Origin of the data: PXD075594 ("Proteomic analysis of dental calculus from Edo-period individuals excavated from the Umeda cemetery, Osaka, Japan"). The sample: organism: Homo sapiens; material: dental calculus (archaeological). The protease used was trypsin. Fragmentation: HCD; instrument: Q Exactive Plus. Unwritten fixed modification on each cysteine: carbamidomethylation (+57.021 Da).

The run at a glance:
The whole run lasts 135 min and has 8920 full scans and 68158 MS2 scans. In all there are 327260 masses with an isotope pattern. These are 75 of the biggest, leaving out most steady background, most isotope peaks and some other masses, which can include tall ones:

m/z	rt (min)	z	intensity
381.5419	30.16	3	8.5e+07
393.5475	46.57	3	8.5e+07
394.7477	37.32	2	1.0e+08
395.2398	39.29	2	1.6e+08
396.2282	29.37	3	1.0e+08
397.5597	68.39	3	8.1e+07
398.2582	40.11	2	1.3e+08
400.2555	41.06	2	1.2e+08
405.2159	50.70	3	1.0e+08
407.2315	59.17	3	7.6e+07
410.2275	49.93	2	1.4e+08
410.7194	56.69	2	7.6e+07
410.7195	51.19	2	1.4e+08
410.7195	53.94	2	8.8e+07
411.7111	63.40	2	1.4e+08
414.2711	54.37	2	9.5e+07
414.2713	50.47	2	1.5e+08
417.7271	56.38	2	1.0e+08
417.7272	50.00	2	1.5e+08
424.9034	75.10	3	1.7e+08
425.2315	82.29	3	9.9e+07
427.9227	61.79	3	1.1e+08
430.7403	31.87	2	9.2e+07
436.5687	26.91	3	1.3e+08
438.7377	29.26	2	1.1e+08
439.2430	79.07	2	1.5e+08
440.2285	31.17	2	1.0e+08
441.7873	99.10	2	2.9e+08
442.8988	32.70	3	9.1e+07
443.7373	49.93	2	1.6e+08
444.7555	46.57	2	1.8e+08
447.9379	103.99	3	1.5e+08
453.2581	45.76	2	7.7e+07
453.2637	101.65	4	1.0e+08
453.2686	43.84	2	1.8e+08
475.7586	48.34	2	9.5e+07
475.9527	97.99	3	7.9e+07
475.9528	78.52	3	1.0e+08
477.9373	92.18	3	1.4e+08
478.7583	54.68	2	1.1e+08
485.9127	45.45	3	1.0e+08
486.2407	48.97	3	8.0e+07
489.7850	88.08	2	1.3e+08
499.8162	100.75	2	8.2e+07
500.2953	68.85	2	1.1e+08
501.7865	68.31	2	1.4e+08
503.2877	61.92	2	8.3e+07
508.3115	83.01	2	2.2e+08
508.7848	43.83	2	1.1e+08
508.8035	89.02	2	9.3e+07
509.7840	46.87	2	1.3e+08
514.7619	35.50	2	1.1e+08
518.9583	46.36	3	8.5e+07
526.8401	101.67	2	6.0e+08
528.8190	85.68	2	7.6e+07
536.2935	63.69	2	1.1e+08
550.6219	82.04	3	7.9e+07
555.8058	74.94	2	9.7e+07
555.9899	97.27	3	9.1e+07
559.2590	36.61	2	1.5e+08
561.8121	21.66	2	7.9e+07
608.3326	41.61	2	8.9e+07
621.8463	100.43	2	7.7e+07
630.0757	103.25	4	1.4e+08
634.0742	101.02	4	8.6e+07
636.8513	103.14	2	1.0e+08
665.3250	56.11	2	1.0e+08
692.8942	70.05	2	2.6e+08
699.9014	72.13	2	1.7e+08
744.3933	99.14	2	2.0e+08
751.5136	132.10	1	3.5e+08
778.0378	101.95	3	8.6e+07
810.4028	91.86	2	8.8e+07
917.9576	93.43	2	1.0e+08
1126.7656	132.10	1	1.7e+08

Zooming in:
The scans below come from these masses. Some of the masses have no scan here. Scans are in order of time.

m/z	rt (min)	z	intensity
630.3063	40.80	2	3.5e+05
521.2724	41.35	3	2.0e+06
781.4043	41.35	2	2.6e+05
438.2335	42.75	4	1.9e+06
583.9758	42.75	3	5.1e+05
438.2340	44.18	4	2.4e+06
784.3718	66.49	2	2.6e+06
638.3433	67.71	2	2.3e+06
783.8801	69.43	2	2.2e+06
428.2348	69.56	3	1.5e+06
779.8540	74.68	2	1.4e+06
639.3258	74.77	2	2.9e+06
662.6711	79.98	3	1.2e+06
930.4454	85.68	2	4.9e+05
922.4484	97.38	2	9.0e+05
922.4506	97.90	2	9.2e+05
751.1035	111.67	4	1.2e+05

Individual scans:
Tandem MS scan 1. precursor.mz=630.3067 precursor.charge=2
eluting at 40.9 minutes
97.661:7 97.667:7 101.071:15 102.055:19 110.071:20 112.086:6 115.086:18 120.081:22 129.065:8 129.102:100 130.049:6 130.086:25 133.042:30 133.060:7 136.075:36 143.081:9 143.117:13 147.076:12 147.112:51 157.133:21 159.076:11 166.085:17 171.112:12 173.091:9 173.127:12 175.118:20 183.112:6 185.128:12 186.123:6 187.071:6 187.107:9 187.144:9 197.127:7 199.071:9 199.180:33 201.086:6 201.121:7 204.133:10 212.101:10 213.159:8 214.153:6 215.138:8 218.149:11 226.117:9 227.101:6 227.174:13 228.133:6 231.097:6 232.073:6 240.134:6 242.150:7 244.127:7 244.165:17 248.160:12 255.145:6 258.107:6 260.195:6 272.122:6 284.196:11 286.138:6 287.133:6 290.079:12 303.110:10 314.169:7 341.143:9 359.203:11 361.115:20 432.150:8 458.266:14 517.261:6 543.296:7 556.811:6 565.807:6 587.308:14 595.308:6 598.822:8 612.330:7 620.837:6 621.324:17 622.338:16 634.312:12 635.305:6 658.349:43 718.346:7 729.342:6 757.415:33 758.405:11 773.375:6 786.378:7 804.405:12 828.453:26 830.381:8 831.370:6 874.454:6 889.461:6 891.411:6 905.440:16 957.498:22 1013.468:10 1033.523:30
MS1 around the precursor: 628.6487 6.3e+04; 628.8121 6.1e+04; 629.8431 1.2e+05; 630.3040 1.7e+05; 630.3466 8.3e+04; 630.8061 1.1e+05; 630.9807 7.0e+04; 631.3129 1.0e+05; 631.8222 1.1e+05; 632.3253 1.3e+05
Matches:
1) AACEAVAQ[Deamidated]VSPR (confidence 99%)
Identified fragments: 102.055 (Imm-E), 112.086 (Imm-R-NH3), 115.086 (a2), 133.042 (Imm-C(cam)), 143.081 (b2), 175.118 (y1), 255.145 (y2-NH3), 303.110 (b3), 359.203 (y3), 432.150 (b4), 458.266 (y4), 587.308 (y5), 658.349 (y6), 757.415 (y7), 828.453 (y8), 957.498 (y9)

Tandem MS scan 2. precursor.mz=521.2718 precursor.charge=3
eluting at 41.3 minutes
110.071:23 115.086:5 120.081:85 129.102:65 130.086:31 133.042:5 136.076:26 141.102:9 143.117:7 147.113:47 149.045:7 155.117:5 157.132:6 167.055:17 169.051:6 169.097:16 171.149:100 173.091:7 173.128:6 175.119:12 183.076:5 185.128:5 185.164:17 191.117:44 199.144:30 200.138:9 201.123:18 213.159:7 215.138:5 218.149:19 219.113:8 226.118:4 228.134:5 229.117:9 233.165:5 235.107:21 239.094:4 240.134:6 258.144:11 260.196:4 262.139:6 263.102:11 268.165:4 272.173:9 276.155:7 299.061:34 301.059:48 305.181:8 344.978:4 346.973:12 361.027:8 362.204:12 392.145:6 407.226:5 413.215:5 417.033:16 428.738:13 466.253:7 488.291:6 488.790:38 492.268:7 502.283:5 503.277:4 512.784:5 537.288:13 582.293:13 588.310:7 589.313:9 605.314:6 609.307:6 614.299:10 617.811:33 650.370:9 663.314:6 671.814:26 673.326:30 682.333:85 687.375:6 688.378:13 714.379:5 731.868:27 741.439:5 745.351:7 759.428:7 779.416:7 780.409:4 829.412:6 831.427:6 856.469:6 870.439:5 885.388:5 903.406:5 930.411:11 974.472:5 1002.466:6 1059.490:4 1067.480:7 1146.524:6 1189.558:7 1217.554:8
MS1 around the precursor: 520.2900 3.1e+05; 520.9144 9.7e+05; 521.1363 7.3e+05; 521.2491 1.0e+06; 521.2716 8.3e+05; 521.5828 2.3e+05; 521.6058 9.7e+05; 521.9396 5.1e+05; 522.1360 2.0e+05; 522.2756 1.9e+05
Matches:
1) VVEACERLGSVGSAK (confidence 99%)
Identified fragments: 129.102 (y1-H2O), 130.086 (y1-NH3), 133.042 (Imm-C(cam)), 147.113 (y1), 171.149 (a2), 173.091 (y4-NH3²⁺), 199.144 (b2), 200.138 (y2-H2O), 201.123 (y2-NH3), 218.149 (y2), 240.134 (LGS-H2O internal), 258.144 (LGS internal), 305.181 (y3), 362.204 (y4), 502.283 (y10²⁺), 582.293 (y11²⁺), 617.811 (y12²⁺), 673.326 (y13-H2O²⁺), 682.333 (y13²⁺), 731.868 (y14²⁺)

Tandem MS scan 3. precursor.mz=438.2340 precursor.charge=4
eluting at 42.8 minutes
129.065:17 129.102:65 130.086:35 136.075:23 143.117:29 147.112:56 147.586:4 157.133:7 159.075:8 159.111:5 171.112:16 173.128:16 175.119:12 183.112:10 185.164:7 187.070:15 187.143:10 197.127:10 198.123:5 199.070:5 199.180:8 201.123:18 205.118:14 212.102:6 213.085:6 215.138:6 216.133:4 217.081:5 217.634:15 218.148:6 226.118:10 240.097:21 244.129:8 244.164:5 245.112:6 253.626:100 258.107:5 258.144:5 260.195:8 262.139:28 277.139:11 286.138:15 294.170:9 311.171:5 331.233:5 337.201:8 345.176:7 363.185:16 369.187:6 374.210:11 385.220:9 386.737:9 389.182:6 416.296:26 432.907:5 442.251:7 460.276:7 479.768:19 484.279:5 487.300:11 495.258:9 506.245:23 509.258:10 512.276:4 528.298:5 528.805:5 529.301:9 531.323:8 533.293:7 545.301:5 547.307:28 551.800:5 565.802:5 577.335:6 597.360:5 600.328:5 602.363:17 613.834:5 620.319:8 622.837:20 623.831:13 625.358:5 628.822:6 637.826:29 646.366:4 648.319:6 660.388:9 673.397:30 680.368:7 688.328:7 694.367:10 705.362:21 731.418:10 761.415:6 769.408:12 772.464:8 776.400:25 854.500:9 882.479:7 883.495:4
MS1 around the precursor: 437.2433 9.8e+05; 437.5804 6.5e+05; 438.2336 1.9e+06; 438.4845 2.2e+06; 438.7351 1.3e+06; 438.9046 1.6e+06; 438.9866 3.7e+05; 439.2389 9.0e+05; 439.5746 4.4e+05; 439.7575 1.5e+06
Matches:
1) HRPDHRAFLSGLTDK (confidence 99%)
Identified fragments: 129.102 (y1-H2O), 130.086 (y1-NH3), 147.112 (y1), 147.586 (b2²⁺), 244.129 (y2-H2O), 245.112 (y2-NH3), 253.626 (b4²⁺), 258.144 (y5-H2O²⁺), 262.139 (y2), 277.139 (b2-NH3), 294.170 (b2), 345.176 (y3-H2O), 363.185 (y3), 369.187 (RPD internal), 506.245 (b4), 509.258 (b8²⁺), 533.293 (y5), 545.301 (y10-H2O²⁺), 565.802 (b9²⁺), 613.834 (y11-H2O²⁺), 620.319 (y6), 622.837 (y11²⁺), 628.822 (b11-H2O²⁺), 637.826 (b11²⁺), 694.367 (b12²⁺)

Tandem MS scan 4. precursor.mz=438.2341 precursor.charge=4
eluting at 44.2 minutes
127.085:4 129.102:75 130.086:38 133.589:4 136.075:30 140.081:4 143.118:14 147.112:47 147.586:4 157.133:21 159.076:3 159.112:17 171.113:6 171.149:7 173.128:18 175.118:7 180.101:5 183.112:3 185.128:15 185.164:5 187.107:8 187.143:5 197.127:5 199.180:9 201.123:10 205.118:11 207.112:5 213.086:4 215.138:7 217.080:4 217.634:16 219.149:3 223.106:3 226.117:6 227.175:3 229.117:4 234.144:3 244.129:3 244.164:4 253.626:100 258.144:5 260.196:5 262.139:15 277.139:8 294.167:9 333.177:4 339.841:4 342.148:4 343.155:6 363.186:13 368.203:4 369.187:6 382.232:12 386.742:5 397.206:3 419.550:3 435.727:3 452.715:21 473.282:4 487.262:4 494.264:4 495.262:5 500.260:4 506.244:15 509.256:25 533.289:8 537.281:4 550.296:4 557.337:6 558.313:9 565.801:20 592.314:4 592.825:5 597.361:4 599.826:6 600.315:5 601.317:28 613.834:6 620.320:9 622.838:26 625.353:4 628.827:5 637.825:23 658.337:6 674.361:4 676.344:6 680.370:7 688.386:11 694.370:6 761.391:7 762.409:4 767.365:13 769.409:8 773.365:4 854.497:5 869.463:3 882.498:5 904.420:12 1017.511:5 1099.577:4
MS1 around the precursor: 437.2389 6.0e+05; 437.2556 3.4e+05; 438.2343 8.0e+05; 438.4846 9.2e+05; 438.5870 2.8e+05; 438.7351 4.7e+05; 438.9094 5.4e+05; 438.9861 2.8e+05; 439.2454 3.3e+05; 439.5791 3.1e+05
The same precursor as scan 3. The peaks in common include that scan's b11²⁺, b12²⁺, y1, y2, y3, y5, y6 and y11²⁺.
Matches:
1) HRPDHRAFLSGLTDK (confidence 99%)
Identified fragments: 129.102 (y1-H2O), 130.086 (y1-NH3), 143.118 (GL-CO internal), 147.112 (y1), 147.586 (b2²⁺), 171.113 (GL internal), 173.128 (LS-CO internal), 183.112 (LS-H2O internal), 187.107 (b3-H2O²⁺), 187.143 (LT-CO internal), 197.127 (LT-H2O internal), 201.123 (LS internal), 213.086 (PD internal), 215.138 (LT internal), 217.080 (TD internal), 244.129 (y2-H2O), 253.626 (b4²⁺), 258.144 (y5-H2O²⁺), 262.139 (y2), 277.139 (b2-NH3), 294.167 (b2), 339.841 (b8³⁺), 363.186 (y3), 369.187 (RPD internal), 435.727 (b7²⁺), 500.260 (b8-H2O²⁺), 506.244 (b4), 509.256 (b8²⁺), 533.289 (y5), 565.801 (b9²⁺), 600.315 (b10-H2O²⁺), 613.834 (y11-H2O²⁺), 620.320 (y6), 622.838 (y11²⁺), 628.827 (b11-H2O²⁺), 637.825 (b11²⁺), 694.370 (b12²⁺), 1017.511 (b8)

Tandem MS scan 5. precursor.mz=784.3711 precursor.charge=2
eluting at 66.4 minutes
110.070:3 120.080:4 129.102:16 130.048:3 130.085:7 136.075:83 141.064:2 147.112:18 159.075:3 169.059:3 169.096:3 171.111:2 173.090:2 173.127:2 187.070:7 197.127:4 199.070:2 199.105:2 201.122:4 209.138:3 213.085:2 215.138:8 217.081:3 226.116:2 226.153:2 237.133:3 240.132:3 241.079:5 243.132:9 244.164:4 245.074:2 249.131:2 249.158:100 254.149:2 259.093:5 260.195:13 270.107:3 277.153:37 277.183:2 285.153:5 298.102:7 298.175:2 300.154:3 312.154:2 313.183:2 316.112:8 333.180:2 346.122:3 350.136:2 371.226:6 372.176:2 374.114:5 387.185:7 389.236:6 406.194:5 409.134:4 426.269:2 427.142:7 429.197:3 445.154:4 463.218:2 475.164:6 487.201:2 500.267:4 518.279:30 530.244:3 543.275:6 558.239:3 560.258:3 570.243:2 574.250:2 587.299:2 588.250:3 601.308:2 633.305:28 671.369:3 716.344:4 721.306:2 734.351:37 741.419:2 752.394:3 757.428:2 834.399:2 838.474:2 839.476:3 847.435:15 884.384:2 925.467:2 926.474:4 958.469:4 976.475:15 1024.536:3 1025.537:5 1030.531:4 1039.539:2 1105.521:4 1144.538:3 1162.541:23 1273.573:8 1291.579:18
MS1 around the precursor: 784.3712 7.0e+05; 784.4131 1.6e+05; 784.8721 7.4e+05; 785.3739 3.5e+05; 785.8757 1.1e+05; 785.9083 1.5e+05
Matches:
1) YLEGEEITN[Deamidated]EELK (confidence 99%)
Identified fragments: 129.102 (y1-H2O), 130.085 (y1-NH3), 136.075 (Imm-Y), 147.112 (y1), 159.075 (EG-CO internal), 169.059 (EG-H2O internal), 187.070 (EG internal), 197.127 (IT-H2O internal), 199.070 (TN[Deamidated]-H2O internal), 215.138 (IT internal), 217.081 (TN[Deamidated] internal), 241.079 (EE-H2O internal), 243.132 (LE internal), 245.074 (N[Deamidated]E internal), 249.158 (a2), 259.093 (EE internal), 260.195 (y2), 277.153 (b2), 298.102 (EGE-H2O internal), 300.154 (LEG internal), 316.112 (EGE internal), 346.122 (TN[Deamidated]E internal), 371.226 (y3-H2O), 372.176 (EEI internal), 374.114 (N[Deamidated]EE internal), 389.236 (y3), 406.194 (b3), 429.197 (LEGE internal), 445.154 (EGEE internal), 463.218 (b4), 475.164 (TN[Deamidated]EE internal), 487.201 (N[Deamidated]EEL internal), 500.267 (y4-H2O), 518.279 (y4), 574.250 (b5-H2O), 633.305 (y5), 716.344 (y6-H2O), 734.351 (y6), 847.435 (y7), 958.469 (y8-H2O), 976.475 (y8), 1105.521 (y9), 1144.538 (y10-H2O), 1162.541 (y10), 1273.573 (y11-H2O), 1291.579 (y11)

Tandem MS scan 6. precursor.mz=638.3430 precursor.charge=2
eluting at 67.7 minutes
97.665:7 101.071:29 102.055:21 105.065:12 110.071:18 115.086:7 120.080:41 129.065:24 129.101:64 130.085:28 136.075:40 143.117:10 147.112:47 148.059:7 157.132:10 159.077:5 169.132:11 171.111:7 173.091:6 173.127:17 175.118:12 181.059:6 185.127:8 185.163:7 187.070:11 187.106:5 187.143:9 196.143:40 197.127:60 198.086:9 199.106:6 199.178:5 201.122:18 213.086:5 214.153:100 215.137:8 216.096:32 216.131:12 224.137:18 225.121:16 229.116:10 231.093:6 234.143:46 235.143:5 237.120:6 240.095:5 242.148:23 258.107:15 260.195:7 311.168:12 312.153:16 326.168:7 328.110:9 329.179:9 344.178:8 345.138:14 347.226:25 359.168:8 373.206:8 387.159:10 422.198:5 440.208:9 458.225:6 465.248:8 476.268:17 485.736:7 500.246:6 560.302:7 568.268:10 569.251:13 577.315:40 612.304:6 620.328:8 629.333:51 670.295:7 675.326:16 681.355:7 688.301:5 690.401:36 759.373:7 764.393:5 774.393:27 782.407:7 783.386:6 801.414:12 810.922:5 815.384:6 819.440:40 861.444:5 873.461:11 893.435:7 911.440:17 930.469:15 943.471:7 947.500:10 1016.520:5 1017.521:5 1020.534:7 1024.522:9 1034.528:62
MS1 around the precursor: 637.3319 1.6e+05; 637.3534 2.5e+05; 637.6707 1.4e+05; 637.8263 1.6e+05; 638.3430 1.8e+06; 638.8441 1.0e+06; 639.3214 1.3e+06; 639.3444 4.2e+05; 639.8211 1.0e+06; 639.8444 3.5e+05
Matches:
1) QISQELTELSK (confidence 99%)
Identified fragments: 101.071 (a1), 102.055 (Imm-E), 129.101 (y1-H2O), 130.085 (y1-NH3), 147.112 (y1), 173.127 (IS-CO internal), 187.143 (LT-CO internal), 197.127 (LT-H2O internal), 198.086 (SQ-H2O internal), 201.122 (IS internal), 214.153 (a2), 215.137 (LT internal), 216.096 (SQ internal), 216.131 (y2-H2O), 224.137 (b2-H2O), 225.121 (b2-NH3), 234.143 (y2), 240.095 (QE-H2O internal), 242.148 (b2), 258.107 (QE internal), 311.168 (b3-H2O), 312.153 (b3-NH3), 326.168 (ELT-H2O internal), 329.179 (b3), 344.178 (ELT internal), 345.138 (SQE internal), 347.226 (y3), 440.208 (b4-NH3), 465.248 (y8-H2O²⁺), 476.268 (y4), 568.268 (b5-H2O), 569.251 (b5-NH3), 577.315 (y5), 629.333 (parent-H2O²⁺), 681.355 (b6-H2O), 690.401 (y6), 783.386 (b7-NH3), 819.440 (y7), 911.440 (b8-H2O), 930.469 (y8-NH3), 947.500 (y8), 1016.520 (y9-H2O), 1017.521 (y9-H2O isotope), 1024.522 (b9-H2O), 1034.528 (y9)

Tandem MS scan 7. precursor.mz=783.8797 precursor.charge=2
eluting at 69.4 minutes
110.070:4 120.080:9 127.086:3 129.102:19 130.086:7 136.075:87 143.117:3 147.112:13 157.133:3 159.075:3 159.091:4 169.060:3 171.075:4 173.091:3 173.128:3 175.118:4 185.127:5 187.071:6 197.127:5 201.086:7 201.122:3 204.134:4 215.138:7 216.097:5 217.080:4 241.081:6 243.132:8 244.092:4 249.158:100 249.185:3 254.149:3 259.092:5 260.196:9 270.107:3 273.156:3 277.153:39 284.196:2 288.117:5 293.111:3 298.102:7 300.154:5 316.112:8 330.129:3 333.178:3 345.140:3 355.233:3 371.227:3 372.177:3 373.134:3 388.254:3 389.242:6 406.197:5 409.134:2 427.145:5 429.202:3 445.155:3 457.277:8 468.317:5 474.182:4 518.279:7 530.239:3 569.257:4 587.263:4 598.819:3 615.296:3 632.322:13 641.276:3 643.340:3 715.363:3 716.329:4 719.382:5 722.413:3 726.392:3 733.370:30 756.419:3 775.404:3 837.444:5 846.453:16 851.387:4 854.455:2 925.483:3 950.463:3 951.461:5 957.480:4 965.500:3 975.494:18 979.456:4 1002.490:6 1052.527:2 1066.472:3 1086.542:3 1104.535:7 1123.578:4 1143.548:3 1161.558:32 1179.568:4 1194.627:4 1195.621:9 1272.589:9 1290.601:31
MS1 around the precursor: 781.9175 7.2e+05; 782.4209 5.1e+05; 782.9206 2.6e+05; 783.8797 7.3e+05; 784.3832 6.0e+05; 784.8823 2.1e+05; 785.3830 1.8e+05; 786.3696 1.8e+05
Compared with scan 5, this peptide measures about 0.98 Da lighter. Recurring here: scan 5's b2, b3, y1, y2, y3 and y4. Shifted by that mass: scan 5's y5 to 632.322, y6 to 733.370, y7 to 846.453, y8 to 975.494, y9 to 1104.535.
Matches:
1) YLEGEEITNEELK (confidence 99%)
Identified fragments: 129.102 (y1-H2O), 130.086 (y1-NH3), 136.075 (Imm-Y), 147.112 (y1), 159.075 (EG-CO internal), 169.060 (EG-H2O internal), 187.071 (EG internal), 197.127 (IT-H2O internal), 215.138 (IT internal), 216.097 (TN internal), 241.081 (EE-H2O internal), 243.132 (LE internal), 244.092 (NE internal), 249.158 (a2), 259.092 (EE internal), 260.196 (y2), 277.153 (b2), 298.102 (EGE-H2O internal), 300.154 (LEG internal), 316.112 (EGE internal), 345.140 (TNE internal), 371.227 (y3-H2O), 372.177 (EEI internal), 373.134 (NEE internal), 389.242 (y3), 406.197 (b3), 445.155 (EGEE internal), 474.182 (TNEE internal), 518.279 (y4), 615.296 (y5-NH3), 632.322 (y5), 715.363 (y6-H2O), 733.370 (y6), 846.453 (y7), 957.480 (y8-H2O), 975.494 (y8), 1104.535 (y9), 1143.548 (y10-H2O), 1161.558 (y10), 1272.589 (y11-H2O), 1290.601 (y11)

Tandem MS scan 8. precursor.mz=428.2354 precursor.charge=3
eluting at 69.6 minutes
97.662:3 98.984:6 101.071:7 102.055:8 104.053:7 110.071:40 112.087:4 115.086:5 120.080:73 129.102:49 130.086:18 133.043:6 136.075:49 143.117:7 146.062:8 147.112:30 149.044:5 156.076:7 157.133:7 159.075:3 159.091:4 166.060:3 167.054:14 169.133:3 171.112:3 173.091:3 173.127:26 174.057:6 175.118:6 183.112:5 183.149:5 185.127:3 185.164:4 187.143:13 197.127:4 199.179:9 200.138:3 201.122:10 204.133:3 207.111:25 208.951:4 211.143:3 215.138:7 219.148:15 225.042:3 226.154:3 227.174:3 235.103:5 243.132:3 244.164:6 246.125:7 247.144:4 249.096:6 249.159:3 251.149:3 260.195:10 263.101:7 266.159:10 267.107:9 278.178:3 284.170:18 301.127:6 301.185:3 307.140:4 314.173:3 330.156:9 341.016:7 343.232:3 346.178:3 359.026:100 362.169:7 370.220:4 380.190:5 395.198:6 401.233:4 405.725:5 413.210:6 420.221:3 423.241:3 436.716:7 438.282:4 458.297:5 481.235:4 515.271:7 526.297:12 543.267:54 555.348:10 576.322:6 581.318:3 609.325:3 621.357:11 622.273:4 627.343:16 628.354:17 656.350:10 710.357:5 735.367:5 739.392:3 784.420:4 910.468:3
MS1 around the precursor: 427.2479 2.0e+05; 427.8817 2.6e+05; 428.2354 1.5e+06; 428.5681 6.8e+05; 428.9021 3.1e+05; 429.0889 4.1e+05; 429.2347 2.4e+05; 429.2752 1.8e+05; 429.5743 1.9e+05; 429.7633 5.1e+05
Matches:
1) [Acetyl]-MRVNITLEHK (confidence 99%)
Identified fragments: 102.055 (Imm-E), 104.053 (Imm-M), 110.071 (Imm-H), 112.087 (Imm-R-NH3), 129.102 (y1-H2O), 130.086 (y1-NH3), 146.062 (a1), 147.112 (y1), 174.057 (b1), 207.111 (y3²⁺), 266.159 (y2-H2O), 284.170 (y2), 314.173 (y5²⁺), 330.156 (b2), 370.220 (RVN internal), 380.190 (LEH internal), 395.198 (y3-H2O), 401.233 (a3), 413.210 (y3), 481.235 (TLEH internal), 515.271 (a4), 526.297 (y4), 543.267 (b4), 627.343 (y5), 628.354 (a5), 656.350 (b5), 739.392 (b6-H2O)

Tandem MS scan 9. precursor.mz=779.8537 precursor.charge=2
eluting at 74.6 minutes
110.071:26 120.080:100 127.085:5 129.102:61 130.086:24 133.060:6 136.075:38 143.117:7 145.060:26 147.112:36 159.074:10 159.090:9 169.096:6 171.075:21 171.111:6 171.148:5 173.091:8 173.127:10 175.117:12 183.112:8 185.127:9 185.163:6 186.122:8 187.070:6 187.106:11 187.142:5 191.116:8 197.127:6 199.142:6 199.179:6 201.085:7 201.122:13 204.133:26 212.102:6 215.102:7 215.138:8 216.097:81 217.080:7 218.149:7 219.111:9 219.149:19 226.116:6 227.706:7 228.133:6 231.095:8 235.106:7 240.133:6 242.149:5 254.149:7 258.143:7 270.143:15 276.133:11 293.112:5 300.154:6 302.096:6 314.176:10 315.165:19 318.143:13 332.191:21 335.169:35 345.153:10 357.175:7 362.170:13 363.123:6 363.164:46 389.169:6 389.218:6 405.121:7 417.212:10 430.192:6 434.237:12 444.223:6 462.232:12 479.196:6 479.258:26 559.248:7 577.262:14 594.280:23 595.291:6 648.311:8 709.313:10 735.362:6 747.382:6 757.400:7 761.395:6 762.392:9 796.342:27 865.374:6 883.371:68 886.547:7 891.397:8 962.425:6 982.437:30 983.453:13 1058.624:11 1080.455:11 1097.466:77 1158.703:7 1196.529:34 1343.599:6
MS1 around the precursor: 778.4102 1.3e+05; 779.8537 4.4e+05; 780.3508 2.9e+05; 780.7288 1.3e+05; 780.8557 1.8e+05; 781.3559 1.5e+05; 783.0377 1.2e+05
Matches:
1) SGAFVDVSSDDFQGK (confidence 99%)
Identified fragments: 120.080 (Imm-F), 129.102 (y1-H2O), 130.086 (y1-NH3), 145.060 (b2), 147.112 (y1), 186.122 (y2-H2O), 187.106 (y2-NH3), 191.116 (AF-CO internal), 204.133 (y2), 215.102 (VD internal), 216.097 (b3), 219.111 (AF internal), 276.133 (FQ internal), 315.165 (y3-NH3), 332.191 (y3), 335.169 (a4), 345.153 (b4-H2O), 362.170 (FVD internal), 363.164 (b4), 405.121 (SSDD internal), 434.237 (a5), 444.223 (b5-H2O), 462.232 (b5), 479.258 (y4), 559.248 (b6-H2O), 577.262 (b6), 594.280 (y5), 709.313 (y6), 796.342 (y7), 883.371 (y8), 982.437 (y9), 1097.466 (y10), 1196.529 (y11), 1343.599 (y12)

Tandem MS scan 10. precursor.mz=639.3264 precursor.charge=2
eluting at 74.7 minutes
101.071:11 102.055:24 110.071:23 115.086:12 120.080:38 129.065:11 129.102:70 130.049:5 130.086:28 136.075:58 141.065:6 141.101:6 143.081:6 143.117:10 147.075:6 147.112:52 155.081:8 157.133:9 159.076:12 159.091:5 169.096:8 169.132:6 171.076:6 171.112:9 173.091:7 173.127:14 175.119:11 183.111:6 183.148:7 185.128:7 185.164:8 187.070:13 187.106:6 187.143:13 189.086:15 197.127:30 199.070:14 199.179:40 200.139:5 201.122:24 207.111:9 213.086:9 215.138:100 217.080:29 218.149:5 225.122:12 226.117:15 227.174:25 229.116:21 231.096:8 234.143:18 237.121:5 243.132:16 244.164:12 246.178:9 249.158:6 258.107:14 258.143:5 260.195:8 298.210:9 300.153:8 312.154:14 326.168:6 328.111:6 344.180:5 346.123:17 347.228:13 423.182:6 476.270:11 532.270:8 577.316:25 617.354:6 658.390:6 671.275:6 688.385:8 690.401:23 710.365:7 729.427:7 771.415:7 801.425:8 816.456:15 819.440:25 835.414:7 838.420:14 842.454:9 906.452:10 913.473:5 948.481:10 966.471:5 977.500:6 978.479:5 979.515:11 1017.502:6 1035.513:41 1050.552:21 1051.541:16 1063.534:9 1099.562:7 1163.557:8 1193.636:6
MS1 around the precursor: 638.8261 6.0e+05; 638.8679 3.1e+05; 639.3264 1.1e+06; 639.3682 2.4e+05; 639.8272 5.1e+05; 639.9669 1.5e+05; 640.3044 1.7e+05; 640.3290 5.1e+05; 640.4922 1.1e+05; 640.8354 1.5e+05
Against scan 6, this peptide measures about 1.97 Da heavier. Shared peaks include scan 6's y1, y2, y3, y4, y5, y6 and y7.
Matches:
1) Q[Deamidated]ISQ[Deamidated]ELTELSK (confidence 99%)
Identified fragments: 102.055 (a1), 129.102 (y1-H2O), 130.086 (y1-NH3), 147.112 (y1), 215.138 (a2), 225.122 (b2-H2O), 234.143 (y2), 243.132 (b2), 312.154 (b3-H2O), 326.168 (ELT-H2O internal), 328.111 (SQ[Deamidated]E-H2O internal), 344.180 (ELT internal), 346.123 (SQ[Deamidated]E internal), 347.228 (y3), 476.270 (y4), 577.316 (y5), 690.401 (y6), 801.425 (y7-H2O), 819.440 (y7), 948.481 (y8), 1017.502 (y9-H2O), 1035.513 (y9)

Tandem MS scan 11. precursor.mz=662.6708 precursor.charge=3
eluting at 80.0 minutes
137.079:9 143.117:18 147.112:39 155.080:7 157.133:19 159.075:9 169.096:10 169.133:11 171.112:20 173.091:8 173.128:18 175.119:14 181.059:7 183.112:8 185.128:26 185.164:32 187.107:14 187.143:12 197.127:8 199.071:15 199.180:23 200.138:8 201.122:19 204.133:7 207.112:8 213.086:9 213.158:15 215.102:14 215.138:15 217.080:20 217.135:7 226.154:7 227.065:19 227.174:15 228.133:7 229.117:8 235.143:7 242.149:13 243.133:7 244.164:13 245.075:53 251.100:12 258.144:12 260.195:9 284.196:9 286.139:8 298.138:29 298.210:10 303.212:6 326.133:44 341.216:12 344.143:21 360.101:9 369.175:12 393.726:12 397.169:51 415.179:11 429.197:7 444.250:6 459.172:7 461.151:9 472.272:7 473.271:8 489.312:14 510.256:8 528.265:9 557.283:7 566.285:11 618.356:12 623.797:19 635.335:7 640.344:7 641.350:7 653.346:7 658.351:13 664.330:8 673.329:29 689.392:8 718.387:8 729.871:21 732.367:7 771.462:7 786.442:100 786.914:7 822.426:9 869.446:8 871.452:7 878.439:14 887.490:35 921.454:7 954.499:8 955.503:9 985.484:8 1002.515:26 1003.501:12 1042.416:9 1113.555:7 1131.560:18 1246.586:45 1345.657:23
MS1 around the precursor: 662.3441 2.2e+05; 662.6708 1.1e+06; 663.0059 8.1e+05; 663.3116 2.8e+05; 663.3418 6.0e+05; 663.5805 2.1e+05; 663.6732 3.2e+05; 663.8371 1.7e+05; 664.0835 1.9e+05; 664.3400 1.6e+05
Matches:
1) EDVALIVDEDTPAESVRK (confidence 99%)
Identified fragments: 143.117 (VA-CO internal), 147.112 (y1), 157.133 (AL-CO internal), 169.096 (PA internal), 171.112 (VA internal), 185.128 (AL internal), 185.164 (IV-CO internal), 187.107 (SV internal), 199.180 (LI-CO internal), 213.158 (IV internal), 215.102 (DV internal), 217.080 (a2), 227.065 (b2-H2O), 227.174 (LI internal), 245.075 (b2), 284.196 (VAL internal), 286.139 (DVA internal), 298.138 (PAE internal), 298.210 (ALI internal), 303.212 (y2), 326.133 (b3-H2O), 344.143 (b3), 360.101 (DED internal), 393.726 (y7²⁺), 397.169 (b4-H2O), 415.179 (b4), 444.250 (y8²⁺), 459.172 (VDED internal), 461.151 (DEDT internal), 489.312 (y4), 510.256 (b5-H2O), 528.265 (b5), 557.283 (y10-H2O²⁺), 566.285 (y10²⁺), 618.356 (y5), 623.797 (y11²⁺), 641.350 (b6), 664.330 (y12-H2O²⁺), 673.329 (y12²⁺), 689.392 (y6), 729.871 (y13²⁺), 786.442 (y7), 887.490 (y8), 985.484 (y9-NH3), 1002.515 (y9), 1113.555 (y10-H2O), 1131.560 (y10), 1246.586 (y11), 1345.657 (y12)

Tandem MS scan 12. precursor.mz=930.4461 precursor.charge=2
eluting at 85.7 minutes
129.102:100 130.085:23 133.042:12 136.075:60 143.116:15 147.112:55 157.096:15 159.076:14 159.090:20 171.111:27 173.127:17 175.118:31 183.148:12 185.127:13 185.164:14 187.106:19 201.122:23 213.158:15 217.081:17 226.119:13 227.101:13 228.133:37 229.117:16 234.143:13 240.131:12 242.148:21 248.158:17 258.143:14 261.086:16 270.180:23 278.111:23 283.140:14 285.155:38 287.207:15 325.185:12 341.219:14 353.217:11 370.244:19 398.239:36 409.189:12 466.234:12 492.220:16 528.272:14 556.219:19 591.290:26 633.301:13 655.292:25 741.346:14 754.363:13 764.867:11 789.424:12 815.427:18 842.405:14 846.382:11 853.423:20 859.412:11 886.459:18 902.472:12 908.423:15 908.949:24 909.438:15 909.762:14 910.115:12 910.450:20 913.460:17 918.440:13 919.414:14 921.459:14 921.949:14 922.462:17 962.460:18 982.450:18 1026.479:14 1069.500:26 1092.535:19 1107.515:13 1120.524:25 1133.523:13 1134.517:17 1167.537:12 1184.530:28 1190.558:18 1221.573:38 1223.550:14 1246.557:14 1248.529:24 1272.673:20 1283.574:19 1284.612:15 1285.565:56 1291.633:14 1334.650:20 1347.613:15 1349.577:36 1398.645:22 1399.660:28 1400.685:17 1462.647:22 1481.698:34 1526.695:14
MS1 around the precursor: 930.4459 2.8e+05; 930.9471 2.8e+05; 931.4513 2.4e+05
Matches:
1) IGVQLTDSEYVVM[Oxidation]SM[Oxidation]R (confidence 80%)
2) LGVQLTDSEYVVM[Oxidation]SM[Oxidation]R (confidence 15%)
The I/L forms fit the peaks equally well.
Identified fragments, taking the likeliest candidate: 136.075 (Imm-Y), 143.116 (a2), 171.111 (b2), 175.118 (y1), 270.180 (b3), 370.244 (a4), 398.239 (b4), 409.189 (y3), 492.220 (y4-CH4SO), 556.219 (y4), 591.290 (y5-CH4SO), 655.292 (y5), 754.363 (y6), 853.423 (y7-CH4SO), 921.459 (parent-H2O²⁺), 921.949 (parent-NH3²⁺), 1069.500 (y9-CH4SO), 1184.530 (y10-CH4SO), 1248.529 (y10), 1285.565 (y11-CH4SO), 1349.577 (y11), 1398.645 (y12-CH4SO), 1462.647 (y12)

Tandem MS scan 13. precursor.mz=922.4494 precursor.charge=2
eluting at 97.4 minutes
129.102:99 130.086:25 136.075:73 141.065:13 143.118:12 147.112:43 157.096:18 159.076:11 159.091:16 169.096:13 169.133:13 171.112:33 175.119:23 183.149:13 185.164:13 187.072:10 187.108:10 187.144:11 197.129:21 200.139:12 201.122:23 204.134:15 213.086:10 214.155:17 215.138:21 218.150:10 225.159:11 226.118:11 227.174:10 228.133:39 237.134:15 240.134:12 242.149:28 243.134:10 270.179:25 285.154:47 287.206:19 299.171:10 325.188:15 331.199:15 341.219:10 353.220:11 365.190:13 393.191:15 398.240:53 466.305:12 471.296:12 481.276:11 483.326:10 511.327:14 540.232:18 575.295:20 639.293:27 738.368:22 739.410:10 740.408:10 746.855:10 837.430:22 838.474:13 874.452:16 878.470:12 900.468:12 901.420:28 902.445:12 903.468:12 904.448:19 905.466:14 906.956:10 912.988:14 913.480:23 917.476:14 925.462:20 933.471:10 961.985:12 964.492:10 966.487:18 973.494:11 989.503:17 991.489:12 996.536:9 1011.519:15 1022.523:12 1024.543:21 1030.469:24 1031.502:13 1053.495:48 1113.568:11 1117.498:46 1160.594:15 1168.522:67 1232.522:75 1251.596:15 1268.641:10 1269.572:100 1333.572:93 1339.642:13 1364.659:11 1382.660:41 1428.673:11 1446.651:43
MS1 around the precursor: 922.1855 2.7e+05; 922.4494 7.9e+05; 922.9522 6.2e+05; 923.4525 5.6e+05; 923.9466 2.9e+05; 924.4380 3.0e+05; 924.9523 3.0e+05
Matches:
1) IGVQLTDSEYVVM[Oxidation]SMR (confidence 80%)
2) LGVQLTDSEYVVM[Oxidation]SMR (confidence 15%)
The I/L forms fit the peaks equally well.
Identified fragments, taking the likeliest candidate: 136.075 (Imm-Y), 143.118 (a2), 171.112 (b2), 175.119 (y1), 270.179 (b3), 285.154 (GVQ internal), 341.219 (VQL internal), 393.191 (y3), 398.240 (b4), 483.326 (a5), 511.327 (b5), 540.232 (y4), 575.295 (y5-CH4SO), 639.293 (y5), 738.368 (y6), 837.430 (y7-CH4SO), 901.420 (y7), 925.462 (b9-H2O), 1030.469 (y8), 1053.495 (y9-CH4SO), 1117.498 (y9), 1168.522 (y10-CH4SO), 1232.522 (y10), 1269.572 (y11-CH4SO), 1333.572 (y11), 1382.660 (y12-CH4SO), 1446.651 (y12)

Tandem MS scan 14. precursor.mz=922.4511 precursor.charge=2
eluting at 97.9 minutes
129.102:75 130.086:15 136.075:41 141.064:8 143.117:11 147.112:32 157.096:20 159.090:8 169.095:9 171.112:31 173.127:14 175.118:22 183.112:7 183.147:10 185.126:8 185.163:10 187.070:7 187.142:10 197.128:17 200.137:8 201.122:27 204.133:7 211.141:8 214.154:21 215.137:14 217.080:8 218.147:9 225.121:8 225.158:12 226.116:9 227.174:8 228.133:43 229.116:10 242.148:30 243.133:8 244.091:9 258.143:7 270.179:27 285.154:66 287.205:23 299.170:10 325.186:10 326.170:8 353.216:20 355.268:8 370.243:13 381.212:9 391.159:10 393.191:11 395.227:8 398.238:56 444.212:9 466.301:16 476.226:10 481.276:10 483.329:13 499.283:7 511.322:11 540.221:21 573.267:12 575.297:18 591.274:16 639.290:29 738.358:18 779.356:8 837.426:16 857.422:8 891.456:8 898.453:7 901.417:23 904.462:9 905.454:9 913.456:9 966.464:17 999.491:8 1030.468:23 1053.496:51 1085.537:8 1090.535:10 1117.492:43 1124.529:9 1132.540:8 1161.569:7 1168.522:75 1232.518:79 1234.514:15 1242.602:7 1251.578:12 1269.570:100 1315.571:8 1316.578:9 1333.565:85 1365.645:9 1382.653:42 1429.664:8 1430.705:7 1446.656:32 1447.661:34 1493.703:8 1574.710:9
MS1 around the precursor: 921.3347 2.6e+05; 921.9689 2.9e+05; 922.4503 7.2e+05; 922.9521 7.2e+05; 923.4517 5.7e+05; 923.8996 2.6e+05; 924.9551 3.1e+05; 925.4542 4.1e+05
Matches:
1) IGVQLTDSEYVVM[Oxidation]SMR (confidence 80%)
2) LGVQLTDSEYVVM[Oxidation]SMR (confidence 15%)
The I/L forms fit the peaks equally well.
Identified fragments, taking the likeliest candidate: 136.075 (Imm-Y), 143.117 (a2), 171.112 (b2), 175.118 (y1), 270.179 (b3), 285.154 (GVQ internal), 370.243 (a4), 381.212 (b4-NH3), 393.191 (y3), 398.238 (b4), 476.226 (y4-CH4SO), 483.329 (a5), 511.322 (b5), 540.221 (y4), 575.297 (y5-CH4SO), 639.290 (y5), 738.358 (y6), 837.426 (y7-CH4SO), 901.417 (y7), 966.464 (y8-CH4SO), 1030.468 (y8), 1053.496 (y9-CH4SO), 1117.492 (y9), 1168.522 (y10-CH4SO), 1232.518 (y10), 1269.570 (y11-CH4SO), 1315.571 (y11-H2O), 1316.578 (y11-H2O isotope), 1333.565 (y11), 1382.653 (y12-CH4SO), 1446.656 (y12), 1447.661 (y12 isotope), 1574.710 (y13)

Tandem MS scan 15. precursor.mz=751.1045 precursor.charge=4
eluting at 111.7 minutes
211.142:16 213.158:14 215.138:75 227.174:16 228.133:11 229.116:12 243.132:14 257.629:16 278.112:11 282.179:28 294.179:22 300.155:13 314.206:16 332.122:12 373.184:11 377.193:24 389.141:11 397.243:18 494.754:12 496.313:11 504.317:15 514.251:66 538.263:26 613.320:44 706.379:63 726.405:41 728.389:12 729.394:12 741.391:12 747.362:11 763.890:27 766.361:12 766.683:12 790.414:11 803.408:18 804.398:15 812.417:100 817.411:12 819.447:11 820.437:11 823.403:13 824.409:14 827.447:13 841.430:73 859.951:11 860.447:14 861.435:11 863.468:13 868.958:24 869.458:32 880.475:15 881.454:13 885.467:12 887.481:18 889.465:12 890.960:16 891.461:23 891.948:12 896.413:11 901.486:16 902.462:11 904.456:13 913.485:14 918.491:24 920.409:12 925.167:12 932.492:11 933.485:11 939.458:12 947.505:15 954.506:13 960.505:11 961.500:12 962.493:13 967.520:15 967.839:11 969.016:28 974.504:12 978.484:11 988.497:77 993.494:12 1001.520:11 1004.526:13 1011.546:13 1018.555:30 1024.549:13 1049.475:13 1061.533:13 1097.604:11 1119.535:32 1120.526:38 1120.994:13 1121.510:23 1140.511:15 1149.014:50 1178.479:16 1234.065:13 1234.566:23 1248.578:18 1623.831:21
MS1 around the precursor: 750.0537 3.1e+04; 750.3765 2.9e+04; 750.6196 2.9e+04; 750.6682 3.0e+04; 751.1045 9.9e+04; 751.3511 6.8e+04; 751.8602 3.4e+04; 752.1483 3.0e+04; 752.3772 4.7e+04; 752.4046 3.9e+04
Matches:
1) ALEGYGIGPERYSTEEEMFDLVHAMR isolated at M+1 (confidence 90%)
Identified fragments: 228.133 (GIG internal), 257.629 (y4²⁺), 278.112 (GYG internal), 300.155 (LEG internal), 377.193 (y3), 494.754 (y8²⁺), 514.251 (y4), 613.320 (y5), 726.405 (y6), 824.409 (y7-NH3), 841.430 (y7), 896.413 (y23³⁺), 920.409 (y15-H2O²⁺), 988.497 (y8), 1119.535 (y9), 1140.511 (y19-NH3²⁺), 1149.014 (y19²⁺), 1234.065 (y21²⁺), 1234.566 (y21²⁺ isotope), 1248.578 (y10)

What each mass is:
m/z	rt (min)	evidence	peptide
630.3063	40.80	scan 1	AACEAVAQ[Deamidated]VSPR
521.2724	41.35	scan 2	VVEACERLGSVGSAK
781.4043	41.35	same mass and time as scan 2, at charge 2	VVEACERLGSVGSAK
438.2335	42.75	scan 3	HRPDHRAFLSGLTDK
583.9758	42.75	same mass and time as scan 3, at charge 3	HRPDHRAFLSGLTDK
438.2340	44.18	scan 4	HRPDHRAFLSGLTDK
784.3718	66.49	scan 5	YLEGEEITN[Deamidated]EELK
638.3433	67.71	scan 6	QISQELTELSK
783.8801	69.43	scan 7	YLEGEEITNEELK
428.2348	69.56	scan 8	[Acetyl]-MRVNITLEHK
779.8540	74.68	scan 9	SGAFVDVSSDDFQGK
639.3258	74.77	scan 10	Q[Deamidated]ISQ[Deamidated]ELTELSK
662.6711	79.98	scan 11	EDVALIVDEDTPAESVRK
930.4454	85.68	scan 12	IGVQLTDSEYVVM[Oxidation]SM[Oxidation]R (I or L uncertain)
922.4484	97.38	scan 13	IGVQLTDSEYVVM[Oxidation]SMR (I or L uncertain)
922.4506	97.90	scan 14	IGVQLTDSEYVVM[Oxidation]SMR (I or L uncertain)
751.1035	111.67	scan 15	ALEGYGIGPERYSTEEEMFDLVHAMR isolated at M+1